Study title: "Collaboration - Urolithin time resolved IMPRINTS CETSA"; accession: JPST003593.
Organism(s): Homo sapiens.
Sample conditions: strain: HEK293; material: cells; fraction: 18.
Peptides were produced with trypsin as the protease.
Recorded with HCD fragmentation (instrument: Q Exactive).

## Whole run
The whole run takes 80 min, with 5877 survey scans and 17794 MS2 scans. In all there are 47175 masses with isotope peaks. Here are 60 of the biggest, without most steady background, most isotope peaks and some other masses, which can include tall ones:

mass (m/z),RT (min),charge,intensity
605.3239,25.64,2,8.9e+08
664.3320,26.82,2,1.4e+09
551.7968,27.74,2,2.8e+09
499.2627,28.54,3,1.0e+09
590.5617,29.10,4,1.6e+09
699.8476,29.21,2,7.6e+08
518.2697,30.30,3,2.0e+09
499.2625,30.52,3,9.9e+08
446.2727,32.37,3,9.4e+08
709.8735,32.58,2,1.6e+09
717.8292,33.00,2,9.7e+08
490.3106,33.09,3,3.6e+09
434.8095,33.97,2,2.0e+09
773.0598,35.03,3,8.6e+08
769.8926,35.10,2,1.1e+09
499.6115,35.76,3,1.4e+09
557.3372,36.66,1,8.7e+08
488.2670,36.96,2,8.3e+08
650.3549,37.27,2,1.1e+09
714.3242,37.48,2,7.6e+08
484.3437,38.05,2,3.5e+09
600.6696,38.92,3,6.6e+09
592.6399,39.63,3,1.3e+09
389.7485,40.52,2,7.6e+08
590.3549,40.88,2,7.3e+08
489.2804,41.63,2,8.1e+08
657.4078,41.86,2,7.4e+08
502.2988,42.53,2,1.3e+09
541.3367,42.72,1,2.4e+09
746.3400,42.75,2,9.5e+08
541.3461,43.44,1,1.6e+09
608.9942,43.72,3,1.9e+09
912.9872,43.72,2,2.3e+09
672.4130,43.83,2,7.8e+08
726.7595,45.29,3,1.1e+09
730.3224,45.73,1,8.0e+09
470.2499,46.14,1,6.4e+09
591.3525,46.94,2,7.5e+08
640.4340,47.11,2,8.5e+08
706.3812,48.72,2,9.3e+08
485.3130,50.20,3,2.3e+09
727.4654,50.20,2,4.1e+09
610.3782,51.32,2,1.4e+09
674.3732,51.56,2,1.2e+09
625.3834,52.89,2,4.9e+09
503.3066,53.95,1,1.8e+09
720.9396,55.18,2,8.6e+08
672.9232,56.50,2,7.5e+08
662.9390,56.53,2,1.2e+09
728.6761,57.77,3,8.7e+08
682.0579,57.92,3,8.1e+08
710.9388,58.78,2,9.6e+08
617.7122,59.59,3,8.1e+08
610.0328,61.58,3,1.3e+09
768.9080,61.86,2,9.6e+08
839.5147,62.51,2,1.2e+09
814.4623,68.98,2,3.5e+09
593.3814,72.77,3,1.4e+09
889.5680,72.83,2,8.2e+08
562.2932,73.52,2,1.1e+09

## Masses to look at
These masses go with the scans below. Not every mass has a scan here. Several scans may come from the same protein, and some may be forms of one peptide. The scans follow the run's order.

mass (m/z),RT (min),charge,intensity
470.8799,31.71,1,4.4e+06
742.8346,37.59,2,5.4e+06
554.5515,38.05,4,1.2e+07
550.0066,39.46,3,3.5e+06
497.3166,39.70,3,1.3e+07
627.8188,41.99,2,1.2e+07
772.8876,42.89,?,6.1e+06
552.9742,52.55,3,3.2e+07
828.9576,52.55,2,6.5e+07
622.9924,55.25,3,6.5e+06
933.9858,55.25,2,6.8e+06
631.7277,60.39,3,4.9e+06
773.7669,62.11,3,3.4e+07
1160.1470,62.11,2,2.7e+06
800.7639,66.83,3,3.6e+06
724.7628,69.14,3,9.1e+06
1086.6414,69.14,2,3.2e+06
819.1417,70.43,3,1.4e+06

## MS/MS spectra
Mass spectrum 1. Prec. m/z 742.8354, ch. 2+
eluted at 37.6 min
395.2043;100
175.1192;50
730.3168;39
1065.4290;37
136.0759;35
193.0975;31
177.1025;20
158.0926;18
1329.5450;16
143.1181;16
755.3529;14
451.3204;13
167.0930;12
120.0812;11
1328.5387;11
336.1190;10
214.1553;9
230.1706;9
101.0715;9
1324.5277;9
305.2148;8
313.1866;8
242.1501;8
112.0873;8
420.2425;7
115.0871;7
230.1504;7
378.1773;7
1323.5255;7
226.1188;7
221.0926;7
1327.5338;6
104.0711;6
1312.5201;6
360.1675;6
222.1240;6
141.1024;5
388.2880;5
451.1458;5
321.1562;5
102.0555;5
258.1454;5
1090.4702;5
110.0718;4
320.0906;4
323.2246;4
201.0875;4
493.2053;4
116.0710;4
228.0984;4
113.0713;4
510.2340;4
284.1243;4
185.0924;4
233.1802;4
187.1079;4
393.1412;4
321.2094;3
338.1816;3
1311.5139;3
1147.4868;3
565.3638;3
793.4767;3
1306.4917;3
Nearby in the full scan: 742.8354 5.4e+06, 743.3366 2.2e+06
Ranked matches: not identified

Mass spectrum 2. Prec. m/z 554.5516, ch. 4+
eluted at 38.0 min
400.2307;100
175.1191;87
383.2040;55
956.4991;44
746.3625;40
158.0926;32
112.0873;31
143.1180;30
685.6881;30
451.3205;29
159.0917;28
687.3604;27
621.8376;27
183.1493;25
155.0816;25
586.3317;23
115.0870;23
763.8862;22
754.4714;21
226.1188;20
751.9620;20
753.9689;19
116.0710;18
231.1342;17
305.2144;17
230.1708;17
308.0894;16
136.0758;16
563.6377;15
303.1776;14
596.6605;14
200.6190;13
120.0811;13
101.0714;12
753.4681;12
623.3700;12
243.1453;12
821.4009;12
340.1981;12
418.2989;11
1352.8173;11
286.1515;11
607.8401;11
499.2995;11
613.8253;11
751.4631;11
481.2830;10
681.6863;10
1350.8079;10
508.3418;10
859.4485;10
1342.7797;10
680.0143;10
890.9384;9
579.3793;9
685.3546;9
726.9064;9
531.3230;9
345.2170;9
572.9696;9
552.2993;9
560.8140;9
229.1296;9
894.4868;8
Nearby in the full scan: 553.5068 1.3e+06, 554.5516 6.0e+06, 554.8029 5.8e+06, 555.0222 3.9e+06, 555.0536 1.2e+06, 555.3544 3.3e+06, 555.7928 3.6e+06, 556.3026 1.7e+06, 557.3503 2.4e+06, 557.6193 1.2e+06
Ranked matches:
  (tmtpro)-IRDNWNRPIC(cam)SVPGAR [near certain]
From: Serine palmitoyltransferase 2 (SPTLC2, O15270)
What each peak is: 400.2307 is y4+; 175.1191 is y1+; 383.2040 is y4-NH3+; 956.4991 is y9+; 746.3625 is y7+; 158.0926 is y1-NH3+; 112.0873 is immonium R-NH3; 159.0917 is immonium W; 621.8376 is b7-NH3++; 155.0816 is PG internal; 586.3317 is y6+; 763.8862 is y13++; 226.1188 is PGA internal; 305.2144 is intact tag; 303.1776 is y3+; 200.6190 is y4++; 821.4009 is y14++; 418.2989 is b1+; 286.1515 is y3-NH3+; 499.2995 is y5+; 613.8253 is y11++; 859.4485 is y8+; 890.9384 is y15-NH3++; 726.9064 is b9-NH3++; 345.2170 is b3++; 572.9696 is b11+++; 552.2993 is b6++; 229.1296 is y2-NH3+

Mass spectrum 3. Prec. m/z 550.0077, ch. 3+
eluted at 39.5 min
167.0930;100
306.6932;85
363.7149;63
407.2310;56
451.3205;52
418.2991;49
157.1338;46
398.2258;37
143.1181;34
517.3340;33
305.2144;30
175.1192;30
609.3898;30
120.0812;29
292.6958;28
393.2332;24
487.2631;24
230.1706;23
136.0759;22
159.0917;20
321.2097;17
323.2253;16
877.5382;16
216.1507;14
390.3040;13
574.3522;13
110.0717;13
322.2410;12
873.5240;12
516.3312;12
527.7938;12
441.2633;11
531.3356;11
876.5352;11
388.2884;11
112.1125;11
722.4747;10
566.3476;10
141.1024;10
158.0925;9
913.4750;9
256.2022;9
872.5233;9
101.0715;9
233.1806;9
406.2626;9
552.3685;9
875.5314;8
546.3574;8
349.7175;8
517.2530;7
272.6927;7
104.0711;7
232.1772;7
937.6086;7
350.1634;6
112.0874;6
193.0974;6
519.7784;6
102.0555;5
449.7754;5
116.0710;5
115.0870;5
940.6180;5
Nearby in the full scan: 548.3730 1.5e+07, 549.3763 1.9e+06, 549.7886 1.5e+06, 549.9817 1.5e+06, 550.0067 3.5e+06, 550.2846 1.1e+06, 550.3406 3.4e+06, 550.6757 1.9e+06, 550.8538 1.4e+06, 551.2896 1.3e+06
Ranked matches:
  (tmtpro)-LH(cam)NSLIGTK(tmtpro) [very likely]
From: Vigilin (HDLBP, Q00341)
What each peak is: 306.6932 is b2++; 363.7149 is b3++; 407.2310 is b4++; 451.3205 is y1+; 418.2991 is b1+; 398.2258 is b4-H2O++; 305.2144 is intact tag; 609.3898 is y3+; 390.3040 is a1+; 110.0717 is immonium H; 722.4747 is y4+; 552.3685 is y2+

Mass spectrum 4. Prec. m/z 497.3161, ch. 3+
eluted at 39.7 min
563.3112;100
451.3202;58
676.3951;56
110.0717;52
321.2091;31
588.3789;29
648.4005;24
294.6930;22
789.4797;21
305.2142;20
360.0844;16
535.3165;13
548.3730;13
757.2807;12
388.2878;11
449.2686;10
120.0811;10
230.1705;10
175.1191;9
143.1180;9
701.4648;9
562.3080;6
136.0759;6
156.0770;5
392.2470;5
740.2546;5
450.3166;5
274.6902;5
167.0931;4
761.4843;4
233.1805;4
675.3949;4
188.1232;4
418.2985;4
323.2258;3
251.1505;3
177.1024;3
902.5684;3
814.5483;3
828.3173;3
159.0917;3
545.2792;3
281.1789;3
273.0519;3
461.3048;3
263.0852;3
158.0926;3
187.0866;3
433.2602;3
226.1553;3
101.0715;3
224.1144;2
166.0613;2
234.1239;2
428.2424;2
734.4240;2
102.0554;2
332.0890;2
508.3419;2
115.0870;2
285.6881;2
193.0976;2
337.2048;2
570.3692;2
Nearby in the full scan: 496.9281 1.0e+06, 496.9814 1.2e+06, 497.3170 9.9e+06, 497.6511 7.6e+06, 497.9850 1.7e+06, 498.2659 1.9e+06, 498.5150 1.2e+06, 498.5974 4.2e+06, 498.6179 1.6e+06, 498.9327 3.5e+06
Ranked matches:
  (tmtpro)-SGNILLHK(tmtpro) [near certain]
From: ATP-dependent RNA helicase DHX30 (DHX30, Q7L2E3)
What each peak is: 563.3112 is b3+; 451.3202 is y1+; 676.3951 is b4+; 110.0717 is immonium H; 588.3789 is y2+; 648.4005 is a4+; 294.6930 is y2++; 789.4797 is b5+; 305.2142 is intact tag; 535.3165 is a3+; 449.2686 is b2+; 701.4648 is y3+; 392.2470 is b1+; 761.4843 is a5+; 251.1505 is LH internal; 902.5684 is b6+; 814.5483 is y4+; 570.3692 is y2-H2O+

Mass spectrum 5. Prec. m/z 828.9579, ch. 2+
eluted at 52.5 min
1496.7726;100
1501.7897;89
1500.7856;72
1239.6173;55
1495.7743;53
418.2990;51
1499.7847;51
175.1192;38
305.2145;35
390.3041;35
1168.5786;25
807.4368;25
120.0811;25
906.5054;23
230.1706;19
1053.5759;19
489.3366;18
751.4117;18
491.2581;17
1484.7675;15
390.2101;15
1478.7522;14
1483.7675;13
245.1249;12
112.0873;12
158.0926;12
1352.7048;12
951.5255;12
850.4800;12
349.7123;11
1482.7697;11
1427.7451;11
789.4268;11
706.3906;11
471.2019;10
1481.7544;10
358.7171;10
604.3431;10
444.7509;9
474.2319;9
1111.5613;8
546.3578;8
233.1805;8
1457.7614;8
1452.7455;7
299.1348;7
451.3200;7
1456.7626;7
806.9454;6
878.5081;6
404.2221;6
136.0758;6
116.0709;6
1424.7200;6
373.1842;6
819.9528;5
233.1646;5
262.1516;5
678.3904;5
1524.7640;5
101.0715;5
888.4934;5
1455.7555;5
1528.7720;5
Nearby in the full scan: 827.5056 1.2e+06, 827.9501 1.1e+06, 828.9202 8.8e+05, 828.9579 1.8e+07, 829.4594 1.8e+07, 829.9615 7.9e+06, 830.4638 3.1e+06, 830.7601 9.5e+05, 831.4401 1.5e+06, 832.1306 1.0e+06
Ranked matches:
  (tmtpro)-LAGC(cam)TVFITGASR [near certain]
From: Hydroxysteroid dehydrogenase-like protein 2 (HSDL2, Q6YN16)
What each peak is: 1239.6173 is y12+; 418.2990 is b1+; 175.1192 is y1+; 305.2145 is intact tag; 390.3041 is a1+; 1168.5786 is y11+; 807.4368 is b5+; 120.0811 is immonium F; 906.5054 is b6+; 1053.5759 is b7+; 489.3366 is b2+; 751.4117 is y7+; 491.2581 is y5+; 390.2101 is y4+; 245.1249 is y2-NH3+; 112.0873 is immonium R-NH3; 158.0926 is y1-NH3+; 951.5255 is y9+; 850.4800 is y8+; 789.4268 is b5-H2O+; 706.3906 is b4+; 604.3431 is y6+; 474.2319 is y5-NH3+; 1111.5613 is y10+; 546.3578 is b3+; 878.5081 is a6+; 373.1842 is y4-NH3+; 819.9528 is precursor-H2O++; 262.1516 is y2+; 678.3904 is a4+; 888.4934 is b6-H2O+

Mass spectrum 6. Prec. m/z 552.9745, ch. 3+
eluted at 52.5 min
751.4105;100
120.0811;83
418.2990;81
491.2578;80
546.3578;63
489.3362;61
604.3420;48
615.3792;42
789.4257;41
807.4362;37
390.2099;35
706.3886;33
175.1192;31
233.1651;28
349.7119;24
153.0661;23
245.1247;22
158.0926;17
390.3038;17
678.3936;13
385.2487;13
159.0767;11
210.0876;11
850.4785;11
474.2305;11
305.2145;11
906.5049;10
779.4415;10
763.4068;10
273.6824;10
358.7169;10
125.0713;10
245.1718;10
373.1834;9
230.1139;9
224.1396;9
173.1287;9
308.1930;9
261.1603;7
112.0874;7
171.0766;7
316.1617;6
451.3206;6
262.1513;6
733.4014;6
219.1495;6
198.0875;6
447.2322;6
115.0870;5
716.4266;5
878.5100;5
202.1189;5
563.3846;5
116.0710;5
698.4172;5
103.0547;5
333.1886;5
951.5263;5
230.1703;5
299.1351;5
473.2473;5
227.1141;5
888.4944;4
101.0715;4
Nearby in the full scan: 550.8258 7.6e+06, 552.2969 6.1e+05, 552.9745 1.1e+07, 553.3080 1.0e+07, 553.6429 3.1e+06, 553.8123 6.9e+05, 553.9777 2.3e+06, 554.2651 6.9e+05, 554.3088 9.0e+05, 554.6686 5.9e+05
The same neutral mass as scan 5, at another charge and at about the same time. The peaks in common include that scan's y1+, y2+, y4+, y5+, y6+, y7+, y8+ and y9+.
Ranked matches:
  (tmtpro)-LAGC(cam)TVFITGASR [near certain]
From: Hydroxysteroid dehydrogenase-like protein 2 (HSDL2, Q6YN16)
What each peak is: 751.4105 is y7+; 120.0811 is immonium F; 418.2990 is b1+; 491.2578 is y5+; 546.3578 is b3+; 489.3362 is b2+; 604.3420 is y6+; 789.4257 is b5-H2O+; 807.4362 is b5+; 390.2099 is y4+; 706.3886 is b4+; 175.1192 is y1+; 233.1651 is FI-CO internal; 245.1247 is y2-NH3+; 158.0926 is y1-NH3+; 390.3038 is a1+; 678.3936 is a4+; 159.0767 is TG internal; 850.4785 is y8+; 474.2305 is y5-NH3+; 305.2145 is intact tag; 906.5049 is b6+; 779.4415 is a5+; 373.1834 is y4-NH3+; 230.1139 is TGA internal; 261.1603 is FI internal; 112.0874 is immonium R-NH3; 316.1617 is y3-NH3+; 262.1513 is y2+; 733.4014 is y7-H2O+; 878.5100 is a6+; 333.1886 is y3+; 951.5263 is y9+; 473.2473 is y5-H2O+; 888.4944 is b6-H2O+

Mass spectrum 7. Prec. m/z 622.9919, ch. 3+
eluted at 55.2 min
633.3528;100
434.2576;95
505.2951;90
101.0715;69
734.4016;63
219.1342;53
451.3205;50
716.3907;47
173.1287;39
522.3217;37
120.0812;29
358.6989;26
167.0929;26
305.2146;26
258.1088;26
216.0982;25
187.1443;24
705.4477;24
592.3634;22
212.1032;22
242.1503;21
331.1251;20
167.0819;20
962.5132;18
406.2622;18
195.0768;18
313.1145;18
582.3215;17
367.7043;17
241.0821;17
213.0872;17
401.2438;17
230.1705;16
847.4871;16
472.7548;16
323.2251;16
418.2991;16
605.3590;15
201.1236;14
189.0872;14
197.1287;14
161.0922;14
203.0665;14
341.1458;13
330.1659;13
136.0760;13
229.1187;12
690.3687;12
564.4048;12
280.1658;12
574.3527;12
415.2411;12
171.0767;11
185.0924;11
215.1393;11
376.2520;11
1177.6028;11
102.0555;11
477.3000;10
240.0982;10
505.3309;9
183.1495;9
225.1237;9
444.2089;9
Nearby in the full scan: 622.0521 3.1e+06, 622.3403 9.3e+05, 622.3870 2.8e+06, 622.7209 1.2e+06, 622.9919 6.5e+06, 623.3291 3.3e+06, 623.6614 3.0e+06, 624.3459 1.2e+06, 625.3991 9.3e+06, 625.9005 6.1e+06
Ranked matches:
  (tmtpro)-EAQTLDSQIQETSI [near certain]
From: Microtubule-associated protein 4 (MAP4, P27816)
What each peak is: 633.3528 is b3+; 434.2576 is b1+; 505.2951 is b2+; 101.0715 is immonium Q; 734.4016 is b4+; 219.1342 is y2+; 716.3907 is b4-H2O+; 305.2146 is intact tag; 331.1251 is DSQ internal; 962.5132 is b6+; 406.2622 is a1+; 313.1145 is DSQ-H2O internal; 847.4871 is b5+; 605.3590 is a3+; 201.1236 is y2-H2O+; 330.1659 is TLD internal; 690.3687 is y6+; 1177.6028 is b8+; 102.0555 is immonium E; 477.3000 is a2+; 444.2089 is LDSQ internal

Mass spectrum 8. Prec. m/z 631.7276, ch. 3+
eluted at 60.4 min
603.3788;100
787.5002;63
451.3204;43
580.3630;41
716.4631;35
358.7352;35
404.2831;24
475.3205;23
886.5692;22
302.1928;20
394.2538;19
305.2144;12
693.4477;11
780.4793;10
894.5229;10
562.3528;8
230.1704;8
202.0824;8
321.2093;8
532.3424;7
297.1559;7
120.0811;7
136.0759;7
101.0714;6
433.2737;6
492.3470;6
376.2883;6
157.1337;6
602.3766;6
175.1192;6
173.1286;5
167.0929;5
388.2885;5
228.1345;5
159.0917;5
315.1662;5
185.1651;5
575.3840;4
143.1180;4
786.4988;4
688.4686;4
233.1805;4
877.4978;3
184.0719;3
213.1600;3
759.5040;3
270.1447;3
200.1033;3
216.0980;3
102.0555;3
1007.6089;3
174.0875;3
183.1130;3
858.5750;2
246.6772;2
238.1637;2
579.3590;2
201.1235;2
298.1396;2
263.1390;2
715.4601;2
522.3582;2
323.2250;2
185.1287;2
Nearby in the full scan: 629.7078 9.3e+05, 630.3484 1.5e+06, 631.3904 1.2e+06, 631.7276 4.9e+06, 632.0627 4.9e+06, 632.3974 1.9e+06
Ranked matches:
  (tmtpro)-VAQLAVINSLEK(tmtpro) [near certain]
From: Neurofibromin (NF1, P21359)
What each peak is: 603.3788 is b3+; 787.5002 is b5+; 451.3204 is y1+; 580.3630 is y2+; 716.4631 is b4+; 404.2831 is b1+; 475.3205 is b2+; 886.5692 is b6+; 305.2144 is intact tag; 693.4477 is y3+; 780.4793 is y4+; 894.5229 is y5+; 562.3528 is y2-H2O+; 202.0824 is NS internal; 297.1559 is INS-H2O internal; 101.0714 is immonium Q; 376.2883 is a1+; 157.1337 is LA-CO internal; 173.1286 is SL-CO internal; 228.1345 is IN internal; 315.1662 is INS internal; 185.1651 is VI-CO internal; 575.3840 is a3+; 688.4686 is a4+; 877.4978 is y5-NH3+; 184.0719 is NS-H2O internal; 213.1600 is VI internal; 759.5040 is a5+; 200.1033 is AQ internal; 102.0555 is immonium E; 1007.6089 is y6+; 174.0875 is NS-CO internal; 183.1130 is SL-H2O internal; 858.5750 is a6+; 201.1235 is SL internal; 185.1287 is LA internal

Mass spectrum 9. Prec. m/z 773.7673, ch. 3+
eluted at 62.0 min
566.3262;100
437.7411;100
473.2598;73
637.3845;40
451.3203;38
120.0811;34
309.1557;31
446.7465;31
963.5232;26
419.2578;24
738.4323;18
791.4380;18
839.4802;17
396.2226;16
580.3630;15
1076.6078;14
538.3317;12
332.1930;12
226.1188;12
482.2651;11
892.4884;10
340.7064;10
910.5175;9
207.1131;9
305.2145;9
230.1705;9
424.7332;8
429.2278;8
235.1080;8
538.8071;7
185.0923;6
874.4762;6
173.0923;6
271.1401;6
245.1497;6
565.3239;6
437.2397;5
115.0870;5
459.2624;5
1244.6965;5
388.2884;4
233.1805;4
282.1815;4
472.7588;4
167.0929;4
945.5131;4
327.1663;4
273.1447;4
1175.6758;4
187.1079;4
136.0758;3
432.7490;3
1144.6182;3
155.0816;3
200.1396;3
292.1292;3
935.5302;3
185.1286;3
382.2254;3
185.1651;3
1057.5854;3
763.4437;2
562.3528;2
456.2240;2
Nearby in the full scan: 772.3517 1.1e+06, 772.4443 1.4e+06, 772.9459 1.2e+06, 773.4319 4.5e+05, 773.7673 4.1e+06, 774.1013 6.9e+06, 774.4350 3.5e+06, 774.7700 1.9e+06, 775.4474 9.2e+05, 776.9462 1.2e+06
Ranked matches:
  (tmtpro)-NFPQTALVSFATTGEK(tmtpro) [near certain]
From: ER membrane protein complex subunit 1 (EMC1, Q8N766)
What each peak is: 566.3262 is b2+; 637.3845 is y3+; 451.3203 is y1+; 120.0811 is immonium F; 309.1557 is PQT-H2O internal; 963.5232 is b6+; 419.2578 is b1+; 738.4323 is y4+; 791.4380 is b4+; 839.4802 is y5+; 580.3630 is y2+; 1076.6078 is b7+; 538.3317 is a2+; 226.1188 is PQ internal; 892.4884 is b5+; 910.5175 is y6+; 207.1131 is SF-CO internal; 305.2145 is intact tag; 235.1080 is SF internal; 874.4762 is b5-H2O+; 173.0923 is TA internal; 1244.6965 is b9-H2O+; 945.5131 is b6-H2O+; 327.1663 is PQT internal; 1175.6758 is b8+; 187.1079 is VS internal; 1144.6182 is y8+; 155.0816 is TA-H2O internal; 935.5302 is a6+; 185.1286 is AL internal; 1057.5854 is y7+; 763.4437 is a4+; 562.3528 is y2-H2O+

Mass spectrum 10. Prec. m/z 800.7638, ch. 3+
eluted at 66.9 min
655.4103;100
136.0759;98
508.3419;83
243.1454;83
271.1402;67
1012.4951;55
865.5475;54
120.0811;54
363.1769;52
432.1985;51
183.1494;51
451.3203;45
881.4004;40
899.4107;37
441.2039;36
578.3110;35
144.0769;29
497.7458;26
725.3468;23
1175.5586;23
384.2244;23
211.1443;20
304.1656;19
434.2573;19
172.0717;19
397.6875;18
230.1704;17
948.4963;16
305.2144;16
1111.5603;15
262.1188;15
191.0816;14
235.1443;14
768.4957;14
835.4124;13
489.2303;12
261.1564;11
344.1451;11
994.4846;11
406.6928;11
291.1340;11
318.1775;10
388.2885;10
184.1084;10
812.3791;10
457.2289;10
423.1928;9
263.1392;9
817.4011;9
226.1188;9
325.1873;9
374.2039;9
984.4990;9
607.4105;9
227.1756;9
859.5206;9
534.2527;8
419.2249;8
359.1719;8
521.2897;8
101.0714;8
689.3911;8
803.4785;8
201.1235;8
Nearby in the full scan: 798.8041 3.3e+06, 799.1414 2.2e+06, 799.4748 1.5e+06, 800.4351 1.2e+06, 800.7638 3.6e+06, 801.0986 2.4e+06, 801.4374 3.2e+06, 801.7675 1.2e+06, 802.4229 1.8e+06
Ranked matches:
  (tmtpro)-ESGM(ox)SSLYVFNPIFGK(tmtpro) [near certain]
From: ER membrane protein complex subunit 1 (EMC1, Q8N766)
What each peak is: 655.4103 is y3+; 136.0759 is immonium Y; 508.3419 is y2+; 1012.4951 is b7+; 865.5475 is y5+; 120.0811 is immonium F; 183.1494 is PI-CO internal; 451.3203 is y1+; 881.4004 is b6-H2O+; 899.4107 is b6+; 578.3110 is b3+; 725.3468 is b4+; 1175.5586 is b8+; 211.1443 is PI internal; 434.2573 is b1+; 948.4963 is b7-CH4SO+; 305.2144 is intact tag; 1111.5603 is b8-CH4SO+; 262.1188 is FN internal; 235.1443 is YV-CO internal; 768.4957 is y4+; 835.4124 is b6-CH4SO+; 994.4846 is b7-H2O+; 812.3791 is b5+; 263.1392 is YV internal; 325.1873 is NPI internal; 984.4990 is a7+; 359.1719 is FNP internal; 521.2897 is b2+; 201.1235 is SL internal

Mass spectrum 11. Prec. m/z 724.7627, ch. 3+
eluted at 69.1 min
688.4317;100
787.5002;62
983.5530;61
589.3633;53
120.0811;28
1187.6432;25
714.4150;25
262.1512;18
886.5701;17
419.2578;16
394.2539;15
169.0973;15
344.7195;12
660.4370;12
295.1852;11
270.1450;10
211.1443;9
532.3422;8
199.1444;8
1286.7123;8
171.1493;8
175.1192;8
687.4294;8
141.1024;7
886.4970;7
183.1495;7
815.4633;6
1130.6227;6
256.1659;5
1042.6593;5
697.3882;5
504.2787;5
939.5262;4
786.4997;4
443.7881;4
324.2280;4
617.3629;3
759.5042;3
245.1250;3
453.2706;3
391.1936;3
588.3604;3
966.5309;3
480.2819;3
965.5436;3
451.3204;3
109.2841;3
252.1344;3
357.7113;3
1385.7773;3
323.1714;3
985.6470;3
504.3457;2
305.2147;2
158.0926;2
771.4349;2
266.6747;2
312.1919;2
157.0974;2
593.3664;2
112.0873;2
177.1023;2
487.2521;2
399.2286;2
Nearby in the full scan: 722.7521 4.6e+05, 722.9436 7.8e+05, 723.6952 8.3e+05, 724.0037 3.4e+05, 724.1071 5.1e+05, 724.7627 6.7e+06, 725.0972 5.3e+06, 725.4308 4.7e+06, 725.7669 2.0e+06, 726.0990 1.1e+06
Ranked matches:
  (tmtpro)-NIGVVVVGFPATPIIESR [near certain]
From: Serine palmitoyltransferase 2 (SPTLC2, O15270)
What each peak is: 688.4317 is b4+; 787.5002 is b5+; 983.5530 is y9+; 589.3633 is b3+; 120.0811 is immonium F; 1187.6432 is y11+; 714.4150 is y6+; 262.1512 is y2+; 886.5701 is b6+; 419.2578 is b1+; 169.0973 is PA internal; 660.4370 is a4+; 270.1450 is PAT internal; 211.1443 is PI internal; 532.3422 is b2+; 199.1444 is VV internal; 1286.7123 is y12+; 171.1493 is VV-CO internal; 175.1192 is y1+; 141.1024 is PA-CO internal; 886.4970 is y8+; 183.1495 is PI-CO internal; 815.4633 is y7+; 1130.6227 is y10+; 256.1659 is GVV internal; 1042.6593 is b8+; 697.3882 is y6-NH3+; 504.2787 is y4+; 324.2280 is PII internal; 617.3629 is y5+; 759.5042 is a5+; 245.1250 is y2-NH3+; 453.2706 is PIIE internal; 391.1936 is y3+; 966.5309 is y9-NH3+; 480.2819 is PATPI internal; 965.5436 is y9-H2O+; 252.1344 is PAT-H2O internal; 357.7113 is y6++; 1385.7773 is y13+; 504.3457 is a2+; 305.2147 is intact tag; 158.0926 is y1-NH3+; 312.1919 is TPI internal; 157.0974 is GV internal; 593.3664 is PATPII internal; 112.0873 is immonium R-NH3; 487.2521 is y4-NH3+; 399.2286 is y7-H2O++

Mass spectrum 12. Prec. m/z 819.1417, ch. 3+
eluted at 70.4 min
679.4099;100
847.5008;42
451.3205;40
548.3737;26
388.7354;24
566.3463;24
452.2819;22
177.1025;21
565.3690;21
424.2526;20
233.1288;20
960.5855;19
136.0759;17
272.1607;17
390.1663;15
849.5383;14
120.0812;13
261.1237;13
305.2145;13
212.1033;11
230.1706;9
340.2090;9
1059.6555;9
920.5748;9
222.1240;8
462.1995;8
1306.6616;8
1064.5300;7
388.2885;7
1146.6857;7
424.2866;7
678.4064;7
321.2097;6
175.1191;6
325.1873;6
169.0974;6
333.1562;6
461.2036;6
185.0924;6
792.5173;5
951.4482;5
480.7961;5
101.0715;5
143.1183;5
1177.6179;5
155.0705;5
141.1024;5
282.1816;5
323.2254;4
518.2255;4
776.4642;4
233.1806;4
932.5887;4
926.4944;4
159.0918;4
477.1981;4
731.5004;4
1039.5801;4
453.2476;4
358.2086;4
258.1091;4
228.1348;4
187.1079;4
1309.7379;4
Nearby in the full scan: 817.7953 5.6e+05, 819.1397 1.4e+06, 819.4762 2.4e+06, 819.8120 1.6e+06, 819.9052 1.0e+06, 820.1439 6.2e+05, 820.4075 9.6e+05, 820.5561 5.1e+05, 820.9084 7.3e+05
Ranked matches:
  (tmtpro)-FINPAIVSPYEAGILDK(tmtpro) [near certain]
From: Neurofibromin (NF1, P21359)
What each peak is: 679.4099 is b3+; 847.5008 is b5+; 451.3205 is y1+; 566.3463 is y2+; 452.2819 is b1+; 565.3690 is b2+; 233.1288 is PY-CO internal; 960.5855 is b6+; 136.0759 is immonium Y; 390.1663 is PYE internal; 849.5383 is y5+; 120.0812 is immonium F; 261.1237 is PY internal; 305.2145 is intact tag; 212.1033 is NP internal; 1059.6555 is b7+; 920.5748 is y6+; 1146.6857 is b8+; 424.2866 is a1+; 325.1873 is INP internal; 169.0974 is PA internal; 461.2036 is PYEA internal; 185.0924 is SP internal; 792.5173 is y4+; 141.1024 is PA-CO internal; 282.1816 is PAI internal; 518.2255 is PYEAG internal; 776.4642 is b4+; 932.5887 is a6+; 477.1981 is SPYE internal; 258.1091 is EAG internal; 228.1348 is IN internal; 187.1079 is VS internal; 1309.7379 is y9+

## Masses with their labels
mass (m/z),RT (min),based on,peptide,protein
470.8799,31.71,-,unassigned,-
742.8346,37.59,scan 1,unassigned,-
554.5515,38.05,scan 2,(tmtpro)-IRDNWNRPIC(cam)SVPGAR,SPTLC2
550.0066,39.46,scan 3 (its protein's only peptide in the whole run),(tmtpro)-LH(cam)NSLIGTK(tmtpro),HDLBP (rests on one peptide)
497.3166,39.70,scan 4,(tmtpro)-SGNILLHK(tmtpro),DHX30
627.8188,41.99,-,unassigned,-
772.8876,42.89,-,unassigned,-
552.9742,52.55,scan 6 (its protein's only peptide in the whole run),(tmtpro)-LAGC(cam)TVFITGASR,HSDL2 (rests on one peptide)
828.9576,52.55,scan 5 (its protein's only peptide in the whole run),(tmtpro)-LAGC(cam)TVFITGASR,HSDL2 (rests on one peptide)
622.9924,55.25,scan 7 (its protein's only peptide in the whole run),(tmtpro)-EAQTLDSQIQETSI,MAP4 (rests on one peptide)
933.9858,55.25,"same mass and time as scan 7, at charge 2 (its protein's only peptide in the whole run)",(tmtpro)-EAQTLDSQIQETSI,MAP4 (rests on one peptide)
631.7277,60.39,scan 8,(tmtpro)-VAQLAVINSLEK(tmtpro),NF1
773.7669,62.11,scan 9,(tmtpro)-NFPQTALVSFATTGEK(tmtpro),EMC1
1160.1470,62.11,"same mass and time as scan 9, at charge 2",(tmtpro)-NFPQTALVSFATTGEK(tmtpro),EMC1
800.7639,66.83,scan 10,(tmtpro)-ESGM(ox)SSLYVFNPIFGK(tmtpro),EMC1
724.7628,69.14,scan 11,(tmtpro)-NIGVVVVGFPATPIIESR,SPTLC2
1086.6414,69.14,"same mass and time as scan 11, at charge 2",(tmtpro)-NIGVVVVGFPATPIIESR,SPTLC2
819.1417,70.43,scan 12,(tmtpro)-FINPAIVSPYEAGILDK(tmtpro),NF1

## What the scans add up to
- Scans 2 and 11: 2 peptides of Serine palmitoyltransferase 2 (SPTLC2, O15270). These scans cover residues 130-145 and 490-507 of its 562 residues.
- Scans 8 and 12: 2 peptides of Neurofibromin (NF1, P21359). These scans cover residues 207-218 and 1413-1429 of its 2839 residues.
- Scans 9 and 10: 2 peptides of ER membrane protein complex subunit 1 (EMC1, Q8N766). These scans cover residues 315-330 and 595-610 of its 993 residues.